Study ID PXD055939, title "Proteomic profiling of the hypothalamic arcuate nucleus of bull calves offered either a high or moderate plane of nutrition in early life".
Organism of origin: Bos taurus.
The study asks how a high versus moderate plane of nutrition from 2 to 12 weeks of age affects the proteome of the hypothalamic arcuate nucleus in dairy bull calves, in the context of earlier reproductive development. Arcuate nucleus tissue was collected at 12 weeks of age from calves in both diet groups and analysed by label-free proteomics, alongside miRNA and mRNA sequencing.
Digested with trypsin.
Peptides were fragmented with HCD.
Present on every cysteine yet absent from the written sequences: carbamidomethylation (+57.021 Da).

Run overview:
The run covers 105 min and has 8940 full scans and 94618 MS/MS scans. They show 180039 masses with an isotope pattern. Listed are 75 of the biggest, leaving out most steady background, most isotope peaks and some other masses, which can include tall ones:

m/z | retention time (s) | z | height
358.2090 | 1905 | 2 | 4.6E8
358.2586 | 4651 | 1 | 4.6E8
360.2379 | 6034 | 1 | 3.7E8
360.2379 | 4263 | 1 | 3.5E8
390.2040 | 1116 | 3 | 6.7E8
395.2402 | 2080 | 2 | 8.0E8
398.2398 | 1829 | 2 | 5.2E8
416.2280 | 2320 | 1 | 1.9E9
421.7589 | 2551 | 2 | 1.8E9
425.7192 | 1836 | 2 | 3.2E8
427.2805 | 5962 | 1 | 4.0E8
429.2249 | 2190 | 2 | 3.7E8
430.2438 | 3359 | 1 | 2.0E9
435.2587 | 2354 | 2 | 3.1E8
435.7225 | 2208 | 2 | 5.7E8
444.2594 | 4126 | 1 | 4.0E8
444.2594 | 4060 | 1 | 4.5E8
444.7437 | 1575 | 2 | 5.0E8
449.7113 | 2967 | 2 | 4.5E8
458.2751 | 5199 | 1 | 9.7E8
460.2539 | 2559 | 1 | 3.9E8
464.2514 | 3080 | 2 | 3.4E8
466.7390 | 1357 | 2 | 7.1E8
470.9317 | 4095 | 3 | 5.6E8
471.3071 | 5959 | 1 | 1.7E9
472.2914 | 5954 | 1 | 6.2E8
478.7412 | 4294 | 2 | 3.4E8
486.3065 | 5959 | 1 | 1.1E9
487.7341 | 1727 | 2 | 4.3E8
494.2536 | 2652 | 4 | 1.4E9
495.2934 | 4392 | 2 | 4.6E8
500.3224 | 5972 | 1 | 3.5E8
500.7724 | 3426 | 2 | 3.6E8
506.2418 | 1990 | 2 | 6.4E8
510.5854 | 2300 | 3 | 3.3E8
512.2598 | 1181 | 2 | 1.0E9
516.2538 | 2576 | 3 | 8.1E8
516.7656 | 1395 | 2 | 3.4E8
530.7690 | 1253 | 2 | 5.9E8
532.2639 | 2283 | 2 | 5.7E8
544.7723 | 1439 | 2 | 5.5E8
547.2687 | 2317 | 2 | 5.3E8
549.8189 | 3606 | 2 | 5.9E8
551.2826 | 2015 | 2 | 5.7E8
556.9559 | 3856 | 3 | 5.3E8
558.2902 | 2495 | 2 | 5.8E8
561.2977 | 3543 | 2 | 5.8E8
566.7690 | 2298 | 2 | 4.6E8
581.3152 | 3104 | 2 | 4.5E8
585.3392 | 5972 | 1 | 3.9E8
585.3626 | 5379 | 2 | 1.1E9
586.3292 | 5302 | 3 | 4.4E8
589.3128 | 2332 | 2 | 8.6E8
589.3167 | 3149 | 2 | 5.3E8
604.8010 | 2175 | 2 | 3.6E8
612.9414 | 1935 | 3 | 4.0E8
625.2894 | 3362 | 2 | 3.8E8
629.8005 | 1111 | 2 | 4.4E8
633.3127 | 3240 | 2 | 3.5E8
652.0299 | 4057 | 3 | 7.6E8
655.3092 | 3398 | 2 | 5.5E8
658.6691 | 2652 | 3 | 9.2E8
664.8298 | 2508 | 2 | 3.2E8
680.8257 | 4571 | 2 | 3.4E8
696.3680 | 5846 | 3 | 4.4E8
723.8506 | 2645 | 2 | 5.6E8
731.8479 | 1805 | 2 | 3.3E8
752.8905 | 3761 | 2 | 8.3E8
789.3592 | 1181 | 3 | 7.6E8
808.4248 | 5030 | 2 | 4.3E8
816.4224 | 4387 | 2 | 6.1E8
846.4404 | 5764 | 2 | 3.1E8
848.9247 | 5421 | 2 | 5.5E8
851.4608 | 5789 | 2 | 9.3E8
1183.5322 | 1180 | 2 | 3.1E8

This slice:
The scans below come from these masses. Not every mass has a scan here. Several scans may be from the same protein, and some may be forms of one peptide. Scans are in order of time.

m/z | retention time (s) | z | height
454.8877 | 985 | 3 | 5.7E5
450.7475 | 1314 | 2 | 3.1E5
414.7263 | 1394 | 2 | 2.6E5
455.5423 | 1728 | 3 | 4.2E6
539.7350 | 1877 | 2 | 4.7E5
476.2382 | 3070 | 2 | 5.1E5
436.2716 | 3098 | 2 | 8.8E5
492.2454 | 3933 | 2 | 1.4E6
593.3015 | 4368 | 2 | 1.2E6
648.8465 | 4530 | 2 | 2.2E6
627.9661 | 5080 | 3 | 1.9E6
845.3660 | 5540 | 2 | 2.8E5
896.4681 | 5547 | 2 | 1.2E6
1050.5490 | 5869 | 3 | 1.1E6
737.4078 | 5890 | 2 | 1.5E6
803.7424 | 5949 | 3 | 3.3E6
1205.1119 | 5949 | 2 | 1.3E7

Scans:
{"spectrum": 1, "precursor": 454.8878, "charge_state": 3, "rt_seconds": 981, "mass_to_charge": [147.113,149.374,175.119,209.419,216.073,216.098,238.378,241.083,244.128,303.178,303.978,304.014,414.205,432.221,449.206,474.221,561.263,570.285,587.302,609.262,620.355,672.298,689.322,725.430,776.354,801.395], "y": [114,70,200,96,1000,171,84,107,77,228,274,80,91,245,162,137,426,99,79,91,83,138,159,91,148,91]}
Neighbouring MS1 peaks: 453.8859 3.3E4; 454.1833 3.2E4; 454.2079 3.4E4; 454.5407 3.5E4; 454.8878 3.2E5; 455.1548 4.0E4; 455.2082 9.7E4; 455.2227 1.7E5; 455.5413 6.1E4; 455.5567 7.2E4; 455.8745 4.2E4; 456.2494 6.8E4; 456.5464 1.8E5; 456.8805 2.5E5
Labelled peaks: 561.263 (y4+), 432.221 (y3+), 303.178 (y2+), 175.119 (y1+), 216.098 (SQ internal), 689.322 (y5+), 776.354 (y6+), 672.298 (y5-NH3+), 474.221 (b4+), 609.262 (y10-NH3++), 587.302 (b5+), 244.128 (b2+)
Proposed peptide: KDETISQEEQR 0.99

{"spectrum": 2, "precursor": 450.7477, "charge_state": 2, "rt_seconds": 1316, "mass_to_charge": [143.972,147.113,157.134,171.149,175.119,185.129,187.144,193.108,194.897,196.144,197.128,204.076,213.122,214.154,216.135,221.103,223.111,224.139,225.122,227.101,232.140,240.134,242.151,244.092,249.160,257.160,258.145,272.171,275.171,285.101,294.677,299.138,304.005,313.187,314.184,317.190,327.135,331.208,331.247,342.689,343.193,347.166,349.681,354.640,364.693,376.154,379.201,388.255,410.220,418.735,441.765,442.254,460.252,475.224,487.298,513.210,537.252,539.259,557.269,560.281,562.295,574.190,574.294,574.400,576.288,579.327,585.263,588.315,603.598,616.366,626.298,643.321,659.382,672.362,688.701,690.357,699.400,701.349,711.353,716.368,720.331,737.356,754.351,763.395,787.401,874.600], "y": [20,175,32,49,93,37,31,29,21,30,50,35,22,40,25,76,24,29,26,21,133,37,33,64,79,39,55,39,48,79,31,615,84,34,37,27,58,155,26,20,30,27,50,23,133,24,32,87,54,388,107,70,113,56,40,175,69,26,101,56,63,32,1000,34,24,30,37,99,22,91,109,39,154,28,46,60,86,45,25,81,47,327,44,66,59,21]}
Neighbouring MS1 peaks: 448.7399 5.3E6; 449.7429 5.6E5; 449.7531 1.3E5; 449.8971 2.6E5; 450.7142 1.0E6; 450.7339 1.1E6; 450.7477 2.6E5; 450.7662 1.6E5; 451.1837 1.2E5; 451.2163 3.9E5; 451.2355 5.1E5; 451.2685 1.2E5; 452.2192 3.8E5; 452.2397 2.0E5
Labelled peaks: 232.140 (y2+), 588.315 (y5+), 175.119 (y1+), 716.368 (y6+), 787.401 (y7+), 475.224 (y4+), 349.681 (y6-H2O++), 185.129 (b2+), 313.187 (b3+), 157.134 (a2+), 347.166 (y3+)
Proposed peptide: IAQIQDGR 0.90

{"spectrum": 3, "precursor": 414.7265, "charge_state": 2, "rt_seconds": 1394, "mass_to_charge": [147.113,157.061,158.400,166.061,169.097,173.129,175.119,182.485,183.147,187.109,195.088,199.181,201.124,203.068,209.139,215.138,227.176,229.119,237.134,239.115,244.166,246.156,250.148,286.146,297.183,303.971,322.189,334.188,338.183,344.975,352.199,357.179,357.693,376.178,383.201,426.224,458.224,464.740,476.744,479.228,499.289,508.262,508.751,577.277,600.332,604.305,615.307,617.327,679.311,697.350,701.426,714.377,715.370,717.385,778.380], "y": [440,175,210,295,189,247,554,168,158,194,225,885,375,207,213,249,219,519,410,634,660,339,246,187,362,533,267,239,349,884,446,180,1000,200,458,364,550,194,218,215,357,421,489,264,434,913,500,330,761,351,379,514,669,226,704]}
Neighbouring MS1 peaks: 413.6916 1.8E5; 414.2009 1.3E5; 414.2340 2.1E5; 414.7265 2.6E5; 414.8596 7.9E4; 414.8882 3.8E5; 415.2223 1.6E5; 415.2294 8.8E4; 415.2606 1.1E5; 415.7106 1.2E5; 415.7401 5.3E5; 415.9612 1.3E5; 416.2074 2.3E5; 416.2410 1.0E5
Labelled peaks: 715.370 (y7+), 244.166 (y2+), 229.119 (b2+), 147.113 (y1+), 600.332 (y6+), 201.124 (a2+), 499.289 (y5+), 697.350 (y7-H2O+), 250.148 (y5++)
Proposed peptide: IDTPGTPK 0.80; or none of these 0.20

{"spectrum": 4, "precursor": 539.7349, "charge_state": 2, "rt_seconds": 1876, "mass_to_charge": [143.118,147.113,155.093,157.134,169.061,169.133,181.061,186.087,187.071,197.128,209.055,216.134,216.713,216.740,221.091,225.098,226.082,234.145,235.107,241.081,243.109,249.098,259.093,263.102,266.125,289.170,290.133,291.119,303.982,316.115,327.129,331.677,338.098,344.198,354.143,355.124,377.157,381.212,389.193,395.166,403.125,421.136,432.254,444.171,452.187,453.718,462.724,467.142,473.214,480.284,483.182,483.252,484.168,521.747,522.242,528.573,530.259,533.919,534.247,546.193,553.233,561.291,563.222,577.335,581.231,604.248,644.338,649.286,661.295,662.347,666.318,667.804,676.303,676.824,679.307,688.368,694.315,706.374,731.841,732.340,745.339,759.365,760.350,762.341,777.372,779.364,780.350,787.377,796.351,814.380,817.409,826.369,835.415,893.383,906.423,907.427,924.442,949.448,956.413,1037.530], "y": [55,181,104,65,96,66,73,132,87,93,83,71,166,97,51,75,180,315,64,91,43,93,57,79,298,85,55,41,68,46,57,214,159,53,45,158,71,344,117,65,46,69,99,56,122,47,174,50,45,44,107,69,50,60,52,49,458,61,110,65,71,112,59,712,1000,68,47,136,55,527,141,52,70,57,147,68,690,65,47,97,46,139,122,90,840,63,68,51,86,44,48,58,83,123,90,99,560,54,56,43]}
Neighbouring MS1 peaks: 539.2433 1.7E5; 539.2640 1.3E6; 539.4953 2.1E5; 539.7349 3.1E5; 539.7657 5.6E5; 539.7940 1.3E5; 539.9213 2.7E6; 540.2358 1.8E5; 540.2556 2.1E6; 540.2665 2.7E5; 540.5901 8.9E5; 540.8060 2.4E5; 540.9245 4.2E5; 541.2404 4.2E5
Labelled peaks: 186.087 (b2+), 893.383 (y8+), 169.061 (b2-NH3+), 762.341 (y7+), 395.166 (b7++), 661.295 (y6+), 290.133 (y3+)
Proposed peptide: GQMTSFHPSS 0.90
Likely interfering peptide: HQEGEIFDTEREK, charge 3, m/z 539.92; its peaks: 147.113 (y1+), 266.125 (b2+), 432.254 (y3+), 452.187 (b4+), 581.231 (b5+), 662.347 (y5+), 694.315 (b6+), 777.372 (y6+), 924.442 (y7+), 956.413 (b8+), 1037.530 (y8+)

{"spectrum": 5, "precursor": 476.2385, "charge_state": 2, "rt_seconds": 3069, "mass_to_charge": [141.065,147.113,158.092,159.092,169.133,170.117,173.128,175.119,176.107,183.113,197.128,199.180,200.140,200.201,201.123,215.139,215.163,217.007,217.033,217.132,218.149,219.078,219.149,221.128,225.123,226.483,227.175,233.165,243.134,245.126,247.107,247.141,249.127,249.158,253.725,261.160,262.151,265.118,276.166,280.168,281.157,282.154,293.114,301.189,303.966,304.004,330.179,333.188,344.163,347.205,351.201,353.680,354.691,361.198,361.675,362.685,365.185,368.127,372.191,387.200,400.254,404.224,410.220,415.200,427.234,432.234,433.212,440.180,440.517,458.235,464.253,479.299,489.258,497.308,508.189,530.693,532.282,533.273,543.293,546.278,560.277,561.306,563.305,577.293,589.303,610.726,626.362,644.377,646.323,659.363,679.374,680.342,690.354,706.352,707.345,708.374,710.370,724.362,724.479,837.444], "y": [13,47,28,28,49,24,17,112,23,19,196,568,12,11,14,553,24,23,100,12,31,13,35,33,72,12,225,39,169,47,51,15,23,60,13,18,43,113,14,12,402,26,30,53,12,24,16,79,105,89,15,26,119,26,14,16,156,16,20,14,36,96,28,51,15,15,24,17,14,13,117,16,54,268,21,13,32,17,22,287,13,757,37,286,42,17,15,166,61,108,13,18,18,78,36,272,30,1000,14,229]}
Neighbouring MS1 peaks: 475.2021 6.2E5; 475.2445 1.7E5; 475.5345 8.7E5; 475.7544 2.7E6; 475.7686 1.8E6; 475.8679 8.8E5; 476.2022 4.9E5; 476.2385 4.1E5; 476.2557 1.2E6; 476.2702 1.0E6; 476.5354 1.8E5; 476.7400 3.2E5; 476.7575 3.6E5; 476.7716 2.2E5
Labelled peaks: 546.278 (y5+), 265.118 (a2+), 175.119 (y1+), 659.363 (y6+), 489.258 (y4+), 293.114 (b2+), 158.092 (y1-NH3+), 159.092 (Imm-W), 361.198 (y2+), 432.234 (y3+)
Proposed peptide: EYLGGAWR 0.90

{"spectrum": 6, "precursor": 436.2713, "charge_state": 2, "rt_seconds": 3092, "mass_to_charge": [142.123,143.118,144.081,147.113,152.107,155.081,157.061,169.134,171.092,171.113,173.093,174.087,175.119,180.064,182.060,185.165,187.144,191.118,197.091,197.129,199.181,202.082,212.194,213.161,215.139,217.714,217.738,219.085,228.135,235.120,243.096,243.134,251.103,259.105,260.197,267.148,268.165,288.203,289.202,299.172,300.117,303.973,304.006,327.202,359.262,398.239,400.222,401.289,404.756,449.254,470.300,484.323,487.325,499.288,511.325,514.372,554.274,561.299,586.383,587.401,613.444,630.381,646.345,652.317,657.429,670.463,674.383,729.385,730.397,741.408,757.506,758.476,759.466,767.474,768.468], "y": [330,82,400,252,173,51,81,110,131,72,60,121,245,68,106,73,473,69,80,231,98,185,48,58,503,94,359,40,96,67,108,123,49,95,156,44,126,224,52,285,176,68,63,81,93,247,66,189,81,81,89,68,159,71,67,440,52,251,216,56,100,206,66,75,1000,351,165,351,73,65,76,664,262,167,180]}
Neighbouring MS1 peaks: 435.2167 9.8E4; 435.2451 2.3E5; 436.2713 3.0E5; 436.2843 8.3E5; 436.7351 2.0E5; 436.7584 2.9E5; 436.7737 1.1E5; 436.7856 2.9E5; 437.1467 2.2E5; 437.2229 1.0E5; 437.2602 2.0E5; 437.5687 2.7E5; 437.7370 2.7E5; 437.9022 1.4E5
Labelled peaks: 514.372 (y4+), 670.463 (y6+), 175.119 (y1+), 288.203 (y2+), 401.289 (y3+), 202.082 (b2+), 174.087 (a2+), 613.444 (y5+), 259.105 (b3+)
Proposed peptide: NSGVIILR 0.99

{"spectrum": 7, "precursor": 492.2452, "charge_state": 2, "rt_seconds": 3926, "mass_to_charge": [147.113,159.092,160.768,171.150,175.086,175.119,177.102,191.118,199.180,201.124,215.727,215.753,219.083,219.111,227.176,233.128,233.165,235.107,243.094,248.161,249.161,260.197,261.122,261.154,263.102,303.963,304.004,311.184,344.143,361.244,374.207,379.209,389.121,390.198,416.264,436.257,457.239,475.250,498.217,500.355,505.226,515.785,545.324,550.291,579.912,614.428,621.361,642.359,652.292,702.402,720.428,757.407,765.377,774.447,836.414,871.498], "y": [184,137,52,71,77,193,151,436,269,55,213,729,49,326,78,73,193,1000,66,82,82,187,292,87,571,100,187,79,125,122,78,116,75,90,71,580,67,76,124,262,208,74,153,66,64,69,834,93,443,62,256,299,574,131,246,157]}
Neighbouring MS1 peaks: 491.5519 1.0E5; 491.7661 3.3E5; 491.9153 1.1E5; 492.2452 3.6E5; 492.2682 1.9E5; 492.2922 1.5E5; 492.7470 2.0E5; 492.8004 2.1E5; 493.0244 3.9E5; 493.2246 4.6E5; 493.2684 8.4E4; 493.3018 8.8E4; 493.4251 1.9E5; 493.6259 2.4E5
Labelled peaks: 765.377 (y6+), 652.292 (y5+), 191.118 (a2+), 219.111 (b2+), 836.414 (y7+), 505.226 (y4+), 147.113 (y1+), 390.198 (y3+)
Proposed peptide: FALFDQDK 0.99

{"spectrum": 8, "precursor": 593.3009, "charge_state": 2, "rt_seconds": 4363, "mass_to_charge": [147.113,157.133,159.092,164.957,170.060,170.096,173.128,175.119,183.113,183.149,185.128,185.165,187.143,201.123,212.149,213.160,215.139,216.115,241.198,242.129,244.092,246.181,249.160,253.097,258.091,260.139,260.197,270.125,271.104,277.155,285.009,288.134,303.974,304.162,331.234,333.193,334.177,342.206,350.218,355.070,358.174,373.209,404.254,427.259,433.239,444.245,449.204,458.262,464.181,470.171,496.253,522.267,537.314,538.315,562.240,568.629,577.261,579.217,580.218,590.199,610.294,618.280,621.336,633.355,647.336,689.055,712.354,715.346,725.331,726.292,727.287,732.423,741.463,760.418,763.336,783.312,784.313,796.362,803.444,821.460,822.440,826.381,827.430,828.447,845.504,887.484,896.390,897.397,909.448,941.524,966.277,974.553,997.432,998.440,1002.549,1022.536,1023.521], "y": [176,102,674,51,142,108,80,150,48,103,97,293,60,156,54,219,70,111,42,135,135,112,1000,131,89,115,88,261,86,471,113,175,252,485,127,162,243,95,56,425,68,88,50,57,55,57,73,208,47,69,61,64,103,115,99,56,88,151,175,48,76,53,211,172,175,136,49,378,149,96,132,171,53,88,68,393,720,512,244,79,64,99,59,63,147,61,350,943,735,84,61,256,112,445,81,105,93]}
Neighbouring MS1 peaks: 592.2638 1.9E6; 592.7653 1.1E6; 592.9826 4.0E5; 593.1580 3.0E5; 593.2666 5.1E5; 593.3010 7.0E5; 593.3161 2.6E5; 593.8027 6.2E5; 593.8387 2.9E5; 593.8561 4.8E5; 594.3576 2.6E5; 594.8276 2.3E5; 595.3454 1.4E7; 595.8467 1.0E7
Labelled peaks: 249.160 (a2+), 909.448 (y7+), 159.092 (Imm-W), 796.362 (y6+), 277.155 (b2+), 147.113 (y1+), 333.193 (y2+), 725.331 (y5+), 1022.536 (y8+), 610.294 (y4+), 496.253 (y3+), 464.181 (ADNY internal)
Proposed peptide: YLIADNYWK 0.99
Likely interfering peptide: WTLGFCDER, charge 2, m/z 592.27; its peaks: 175.119 (y1+), 288.134 (b2+), 304.162 (y2+), 579.217 (y4+), 726.292 (y5+), 783.312 (y6+), 896.390 (y7+)

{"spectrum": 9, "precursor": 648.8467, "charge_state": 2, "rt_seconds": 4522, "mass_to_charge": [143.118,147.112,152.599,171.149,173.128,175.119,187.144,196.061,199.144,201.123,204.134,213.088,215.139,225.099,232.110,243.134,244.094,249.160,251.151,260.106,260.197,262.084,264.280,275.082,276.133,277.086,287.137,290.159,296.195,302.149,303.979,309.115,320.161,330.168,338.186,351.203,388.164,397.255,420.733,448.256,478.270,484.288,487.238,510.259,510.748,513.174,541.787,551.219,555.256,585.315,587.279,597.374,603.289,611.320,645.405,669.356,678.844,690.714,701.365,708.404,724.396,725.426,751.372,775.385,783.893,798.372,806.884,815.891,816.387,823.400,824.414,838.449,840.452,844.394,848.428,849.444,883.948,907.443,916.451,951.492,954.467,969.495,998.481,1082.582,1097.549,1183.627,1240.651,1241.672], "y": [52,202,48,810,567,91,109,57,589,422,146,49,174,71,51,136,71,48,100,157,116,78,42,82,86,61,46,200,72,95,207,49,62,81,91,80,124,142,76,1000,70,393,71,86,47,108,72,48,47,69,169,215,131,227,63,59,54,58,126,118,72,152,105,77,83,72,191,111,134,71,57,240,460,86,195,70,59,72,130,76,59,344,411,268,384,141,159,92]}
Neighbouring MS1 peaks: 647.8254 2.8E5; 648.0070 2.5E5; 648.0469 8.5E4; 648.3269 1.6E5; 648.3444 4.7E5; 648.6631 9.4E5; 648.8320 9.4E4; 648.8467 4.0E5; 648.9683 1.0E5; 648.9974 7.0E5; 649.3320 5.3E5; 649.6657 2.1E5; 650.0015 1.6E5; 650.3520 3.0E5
Labelled peaks: 448.256 (y4+), 171.149 (a2+), 199.144 (b2+), 998.481 (y8+), 1097.549 (y9+), 838.449 (y7+), 611.320 (y5+), 147.112 (y1+), 848.428 (b7+), 204.134 (y2+), 388.164 (CNL internal), 302.149 (PFG internal), 351.203 (y3+), 724.396 (y6+), 487.238 (VCNL internal), 555.256 (b5-NH3+)
Proposed peptide: VVVCNLYPFGK as its M+1 isotope 0.90
Likely interfering peptide: ISIEM(ox)NGTLEDQLSHLK, charge 3, m/z 648.66; its peaks: 201.123 (b2+), 260.197 (y2+), 397.255 (y3+), 484.288 (y4+), 597.374 (y5+), 969.495 (y8+), 1082.582 (y9+), 1183.627 (y10+), 1240.651 (y11+)

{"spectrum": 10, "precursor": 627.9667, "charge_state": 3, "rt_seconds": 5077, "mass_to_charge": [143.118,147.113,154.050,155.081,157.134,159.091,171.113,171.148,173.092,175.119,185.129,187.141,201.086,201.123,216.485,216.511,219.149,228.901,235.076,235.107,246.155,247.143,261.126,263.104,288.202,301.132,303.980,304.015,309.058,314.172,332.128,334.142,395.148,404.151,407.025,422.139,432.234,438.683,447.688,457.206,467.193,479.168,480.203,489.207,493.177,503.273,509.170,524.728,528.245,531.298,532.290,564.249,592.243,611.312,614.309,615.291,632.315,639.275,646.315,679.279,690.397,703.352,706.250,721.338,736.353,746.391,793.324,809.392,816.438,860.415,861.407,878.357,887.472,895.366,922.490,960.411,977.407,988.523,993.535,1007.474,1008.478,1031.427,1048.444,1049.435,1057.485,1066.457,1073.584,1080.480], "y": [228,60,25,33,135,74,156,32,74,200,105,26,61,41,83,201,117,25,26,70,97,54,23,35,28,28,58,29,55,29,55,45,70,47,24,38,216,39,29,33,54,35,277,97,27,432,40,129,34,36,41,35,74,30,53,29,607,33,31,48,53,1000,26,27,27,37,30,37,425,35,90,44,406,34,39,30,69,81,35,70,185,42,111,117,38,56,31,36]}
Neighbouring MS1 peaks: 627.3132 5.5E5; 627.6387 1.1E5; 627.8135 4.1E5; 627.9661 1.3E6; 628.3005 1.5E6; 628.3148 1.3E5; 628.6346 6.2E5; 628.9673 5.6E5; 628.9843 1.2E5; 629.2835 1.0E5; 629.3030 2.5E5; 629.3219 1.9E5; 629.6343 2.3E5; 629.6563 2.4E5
Labelled peaks: -
Proposed peptide: unidentified

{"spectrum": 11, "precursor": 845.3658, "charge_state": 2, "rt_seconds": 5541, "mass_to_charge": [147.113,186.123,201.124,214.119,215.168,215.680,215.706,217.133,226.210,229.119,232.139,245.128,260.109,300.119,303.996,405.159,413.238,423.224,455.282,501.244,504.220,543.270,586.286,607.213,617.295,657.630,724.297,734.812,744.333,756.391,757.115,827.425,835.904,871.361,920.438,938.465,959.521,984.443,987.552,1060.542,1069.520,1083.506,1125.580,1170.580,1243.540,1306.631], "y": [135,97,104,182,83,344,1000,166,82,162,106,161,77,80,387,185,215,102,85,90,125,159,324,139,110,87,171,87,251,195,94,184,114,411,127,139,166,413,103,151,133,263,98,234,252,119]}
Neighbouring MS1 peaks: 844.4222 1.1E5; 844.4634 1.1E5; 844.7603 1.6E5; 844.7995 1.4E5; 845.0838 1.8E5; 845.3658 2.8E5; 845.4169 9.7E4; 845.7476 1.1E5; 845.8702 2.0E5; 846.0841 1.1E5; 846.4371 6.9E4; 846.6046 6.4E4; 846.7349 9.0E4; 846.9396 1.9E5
Labelled peaks: 984.443 (y8+), 871.361 (y7+), 1083.506 (y9+), 1243.540 (y10+), 744.333 (y12++), 405.159 (PFC internal), 724.297 (y6+), 607.213 (b5+), 920.438 (y8-CH4SO+), 232.139 (y2+), 300.119 (b3+)
Proposed peptide: SDPFCVLFTEM(ox)DGR 0.99

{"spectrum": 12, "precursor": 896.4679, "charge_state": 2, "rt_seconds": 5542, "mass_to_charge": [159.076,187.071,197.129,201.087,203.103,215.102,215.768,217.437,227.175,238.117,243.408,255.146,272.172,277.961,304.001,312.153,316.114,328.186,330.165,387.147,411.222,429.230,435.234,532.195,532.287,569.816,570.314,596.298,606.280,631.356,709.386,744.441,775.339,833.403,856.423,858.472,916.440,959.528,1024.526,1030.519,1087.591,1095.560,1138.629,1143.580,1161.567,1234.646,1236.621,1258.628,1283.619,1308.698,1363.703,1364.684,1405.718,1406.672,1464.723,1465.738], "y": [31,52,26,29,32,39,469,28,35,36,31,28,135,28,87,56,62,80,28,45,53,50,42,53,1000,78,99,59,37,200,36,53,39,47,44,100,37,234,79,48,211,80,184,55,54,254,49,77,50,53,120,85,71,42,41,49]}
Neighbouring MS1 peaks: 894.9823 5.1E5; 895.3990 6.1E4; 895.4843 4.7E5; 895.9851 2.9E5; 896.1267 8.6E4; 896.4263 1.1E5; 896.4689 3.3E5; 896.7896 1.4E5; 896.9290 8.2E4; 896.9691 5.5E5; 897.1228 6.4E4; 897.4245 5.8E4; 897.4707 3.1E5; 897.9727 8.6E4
Labelled peaks: 532.287 (y4+), 1234.646 (y10+), 959.528 (y8+), 1087.591 (y9+), 631.356 (y5+), 272.172 (y2+), 1363.703 (y11+), 858.472 (y7+), 328.186 (b3+), 312.153 (DLT-H2O internal), 1143.580 (b10-H2O+), 1161.567 (b10+), 744.441 (y6+), 411.222 (b4-H2O+), 429.230 (b4+), 1465.738 (y12+ isotope), 833.403 (b7+), 435.234 (y3+), 1464.723 (y12+), 215.102 (b2+), 916.440 (b8-H2O+), 255.146 (y2-NH3+), 330.165 (DLT internal), 197.129 (VP internal)
Proposed peptide: VDLTEFQTNLVPYPR 0.99

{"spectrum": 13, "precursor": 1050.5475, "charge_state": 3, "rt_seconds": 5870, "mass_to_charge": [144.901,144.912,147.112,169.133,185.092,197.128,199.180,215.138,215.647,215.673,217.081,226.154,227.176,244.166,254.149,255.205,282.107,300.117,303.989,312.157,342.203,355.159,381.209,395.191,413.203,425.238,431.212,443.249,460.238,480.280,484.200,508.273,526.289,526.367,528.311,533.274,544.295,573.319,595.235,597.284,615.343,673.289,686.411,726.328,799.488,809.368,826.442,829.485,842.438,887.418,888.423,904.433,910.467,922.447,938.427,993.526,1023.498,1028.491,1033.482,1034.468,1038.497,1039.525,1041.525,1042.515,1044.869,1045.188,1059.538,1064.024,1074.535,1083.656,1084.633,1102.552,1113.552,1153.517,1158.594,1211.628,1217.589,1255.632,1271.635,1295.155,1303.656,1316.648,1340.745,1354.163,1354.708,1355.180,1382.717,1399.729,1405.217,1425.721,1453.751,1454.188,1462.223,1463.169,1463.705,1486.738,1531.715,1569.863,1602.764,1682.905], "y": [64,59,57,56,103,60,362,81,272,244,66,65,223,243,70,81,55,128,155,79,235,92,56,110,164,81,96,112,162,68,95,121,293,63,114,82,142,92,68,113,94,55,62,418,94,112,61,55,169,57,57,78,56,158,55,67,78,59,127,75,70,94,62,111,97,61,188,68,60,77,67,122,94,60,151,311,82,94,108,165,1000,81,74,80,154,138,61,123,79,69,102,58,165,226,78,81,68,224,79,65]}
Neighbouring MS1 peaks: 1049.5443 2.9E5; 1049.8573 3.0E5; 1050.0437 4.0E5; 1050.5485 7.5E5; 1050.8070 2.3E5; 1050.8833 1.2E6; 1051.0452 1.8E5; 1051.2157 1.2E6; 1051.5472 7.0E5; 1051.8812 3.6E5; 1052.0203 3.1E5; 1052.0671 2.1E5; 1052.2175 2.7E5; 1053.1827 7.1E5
Labelled peaks: 1303.656 (y23++), 199.180 (a2+), 1211.628 (y21++), 526.289 (b5-H2O+), 244.166 (y2+), 342.203 (b3+), 227.176 (b2+), 1462.223 (y26++), 1295.155 (y23-NH3++), 460.238 (y4+), 544.295 (b5+), 443.249 (b4+), 1453.751 (b26++), 1044.869 (p-NH3+++), 431.212 (LDTT internal), 1113.552 (y19++), 799.488 (y7+), 573.319 (y5+), 425.238 (b4-H2O+), 1083.656 (y10+), 1340.745 (y12+), 1064.024 (y18++), 480.280 (PSPVV internal), 226.154 (y2-H2O+), 1682.905 (y15+), 686.411 (y6+), 147.112 (y1+), 910.467 (y16++), 381.209 (PSPV internal)
Proposed peptide: LLDTTPSPVVFCHNDIQEGNILLLSEPK 0.99

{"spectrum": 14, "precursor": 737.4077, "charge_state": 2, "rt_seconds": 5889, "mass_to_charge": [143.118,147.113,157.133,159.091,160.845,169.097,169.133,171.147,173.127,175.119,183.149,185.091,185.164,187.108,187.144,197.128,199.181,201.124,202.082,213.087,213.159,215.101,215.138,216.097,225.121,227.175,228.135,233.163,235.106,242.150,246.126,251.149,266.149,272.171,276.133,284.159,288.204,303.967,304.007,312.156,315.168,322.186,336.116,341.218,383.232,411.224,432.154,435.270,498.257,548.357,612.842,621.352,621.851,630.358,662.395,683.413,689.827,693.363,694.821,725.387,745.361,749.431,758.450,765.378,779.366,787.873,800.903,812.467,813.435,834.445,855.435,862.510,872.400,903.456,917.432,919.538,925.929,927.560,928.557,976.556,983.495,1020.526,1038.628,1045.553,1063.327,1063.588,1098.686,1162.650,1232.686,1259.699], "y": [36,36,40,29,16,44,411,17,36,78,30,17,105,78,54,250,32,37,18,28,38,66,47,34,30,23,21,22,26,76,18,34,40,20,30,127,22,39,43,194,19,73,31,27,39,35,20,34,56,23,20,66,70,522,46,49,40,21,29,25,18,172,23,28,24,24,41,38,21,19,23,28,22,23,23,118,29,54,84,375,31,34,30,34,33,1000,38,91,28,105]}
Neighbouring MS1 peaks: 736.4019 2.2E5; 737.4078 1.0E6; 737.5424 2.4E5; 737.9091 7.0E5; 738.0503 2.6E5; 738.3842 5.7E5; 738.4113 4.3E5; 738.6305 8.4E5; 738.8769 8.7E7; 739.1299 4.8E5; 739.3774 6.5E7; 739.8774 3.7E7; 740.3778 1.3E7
Labelled peaks: 1063.588 (y10+), 630.358 (y12++), 169.133 (PV-CO internal), 976.556 (y9+), 197.128 (PV internal), 312.156 (b3+), 749.431 (y6+), 284.159 (a3+), 919.538 (y8+), 1259.699 (y12+), 1162.650 (y11+), 187.108 (a2+), 175.119 (y1+), 322.186 (y2+), 621.851 (y12-NH3++), 621.352 (y12-H2O++), 215.101 (b2+), 498.257 (b5+), 662.395 (y5+), 201.124 (LS internal), 173.127 (LS-CO internal), 411.224 (b4+), 435.270 (y3+), 199.181 (LL-CO internal), 862.510 (y7+), 213.087 (DP internal), 341.218 (NLL internal), 725.387 (b8+), 548.357 (y4+), 227.175 (LL internal), 228.135 (NL internal), 315.168 (LSN internal), 202.082 (SN internal), 185.091 (DP-CO internal)
Proposed peptide: VDPVSGGLSNLLFR 0.99

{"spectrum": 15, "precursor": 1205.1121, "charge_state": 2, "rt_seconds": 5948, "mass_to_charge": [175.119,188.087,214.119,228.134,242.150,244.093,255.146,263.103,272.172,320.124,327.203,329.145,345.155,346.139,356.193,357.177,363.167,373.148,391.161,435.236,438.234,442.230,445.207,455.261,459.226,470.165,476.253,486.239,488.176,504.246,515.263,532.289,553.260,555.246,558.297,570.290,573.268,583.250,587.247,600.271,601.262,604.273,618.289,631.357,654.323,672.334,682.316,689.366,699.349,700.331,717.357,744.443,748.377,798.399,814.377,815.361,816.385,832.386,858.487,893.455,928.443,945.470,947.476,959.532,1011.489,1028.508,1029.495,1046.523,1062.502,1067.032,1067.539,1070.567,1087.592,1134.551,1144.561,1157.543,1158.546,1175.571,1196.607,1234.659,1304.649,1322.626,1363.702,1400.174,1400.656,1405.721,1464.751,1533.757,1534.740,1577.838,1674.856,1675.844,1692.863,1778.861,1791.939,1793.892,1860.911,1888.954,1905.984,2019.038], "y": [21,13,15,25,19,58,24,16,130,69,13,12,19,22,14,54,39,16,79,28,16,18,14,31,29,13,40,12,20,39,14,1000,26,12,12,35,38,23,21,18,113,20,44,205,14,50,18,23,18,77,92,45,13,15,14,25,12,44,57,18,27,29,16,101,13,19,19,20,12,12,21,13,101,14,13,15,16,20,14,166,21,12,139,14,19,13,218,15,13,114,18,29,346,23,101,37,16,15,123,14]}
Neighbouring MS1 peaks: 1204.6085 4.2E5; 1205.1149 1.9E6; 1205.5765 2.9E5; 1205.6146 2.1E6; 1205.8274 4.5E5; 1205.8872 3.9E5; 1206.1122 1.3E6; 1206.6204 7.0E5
Compared with scan 12, the neutral mass is about 617.29 Da heavier. The peaks in common include scan 12's y5+, y6+, y7+, y8+, y9+, y10+, y11+ and y12+. Shifted by that mass: scan 12's b2+ to 832.386 (b8+ here), b3+ to 945.470 (b9+ here), b4+ to 1046.523 (b10+ here), b10+ to 1778.861 (b16+ here).
Labelled peaks: 532.289 (y4+), 1692.863 (y14+), 1464.751 (y12+), 631.357 (y5+), 1234.659 (y10+), 1363.702 (y11+), 272.172 (y2+), 1905.984 (y16+), 1577.838 (y13+), 601.262 (b6-NH3+), 1087.592 (y9+), 959.532 (y8+), 1791.939 (y15+), 717.357 (b7+), 391.161 (b4+), 700.331 (b7-NH3+), 320.124 (b3+), 244.093 (DGA internal), 858.487 (y7+), 357.177 (DGAL internal), 744.443 (y6+), 832.386 (b8+), 618.289 (b6+), 476.253 (a5+), 504.246 (b5+), 363.167 (a4+), 1675.844 (y14-NH3+), 945.470 (b9+), 435.236 (y3+), 928.443 (b9-NH3+), 228.134 (LN internal), 815.361 (b8-NH3+), 255.146 (y2-NH3+), 1778.861 (b16+), 689.366 (a7+), 175.119 (y1+), 1046.523 (b10+), 1028.508 (b10-H2O+), 1029.495 (b10-NH3+), 242.150 (GAL internal), 1674.856 (y14-H2O+), 442.230 (LNVD internal), 699.349 (b7-H2O+), 263.103 (b2+), 1158.546 (b11-H2O+ isotope), 1860.911 (b17-NH3+), 373.148 (b4-H2O+), 1157.543 (b11-H2O+), 1888.954 (y16-NH3+), 214.119 (NV internal), 814.377 (b8-H2O+), 1196.607 (p-NH3++), 356.193 (GALN internal), 515.263 (y4-NH3+), 1070.567 (y9-NH3+), 327.203 (LNV internal), 486.239 (b5-H2O+), 329.145 (NVD internal), 1322.626 (b12+)
Proposed peptide: FDGALNVDLTEFQTNLVPYPR 0.99

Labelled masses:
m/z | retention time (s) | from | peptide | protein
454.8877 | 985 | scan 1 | KDETISQEEQR | CHKB
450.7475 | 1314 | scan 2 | IAQIQDGR | TMEM132B
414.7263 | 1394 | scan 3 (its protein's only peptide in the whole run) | IDTPGTPK (uncertain) | AFTPH, if the peptide is right (rests on one peptide)
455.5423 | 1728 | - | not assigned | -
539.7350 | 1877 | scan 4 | GQMTSFHPSS | CHKB
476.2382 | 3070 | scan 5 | EYLGGAWR | CHKB
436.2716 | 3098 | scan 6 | NSGVIILR | CPNE2
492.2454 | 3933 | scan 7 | FALFDQDK | CPNE2
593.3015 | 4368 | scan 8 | YLIADNYWK | PRCP
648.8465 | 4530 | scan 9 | VVVCNLYPFGK as its M+1 isotope | ATIC
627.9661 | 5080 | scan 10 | not assigned | -
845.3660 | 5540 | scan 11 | SDPFCVLFTEM(ox)DGR | CPNE2
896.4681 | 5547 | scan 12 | VDLTEFQTNLVPYPR | Tubulin alpha-1B chain (P81947) (or a close relative)
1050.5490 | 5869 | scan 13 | LLDTTPSPVVFCHNDIQEGNILLLSEPK | CHKB
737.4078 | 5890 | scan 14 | VDPVSGGLSNLLFR | CHKB
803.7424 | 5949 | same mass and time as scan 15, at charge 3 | FDGALNVDLTEFQTNLVPYPR | Tubulin alpha-1B chain (P81947) (or a close relative)
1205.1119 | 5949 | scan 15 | FDGALNVDLTEFQTNLVPYPR | Tubulin alpha-1B chain (P81947) (or a close relative)

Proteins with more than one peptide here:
- Scans 1, 4, 5, 13 and 14: 5 peptides of Ethanolamine kinase (CHKB, G3X782). These scans cover residues 55-62, 71-84, 228-255, 322-332 and 386-395 of its 395 residues.
- Scans 6, 7 and 11: 3 peptides of Copine-2 (CPNE2, F1MS45). These scans cover residues 44-57, 93-100 and 279-286 of its 548 residues.
- Scans 12 and 15: 2 peptides of Tubulin alpha-1B chain (P81947). These scans cover residues 244-264 of its 451 residues. Each could also come from a close relative.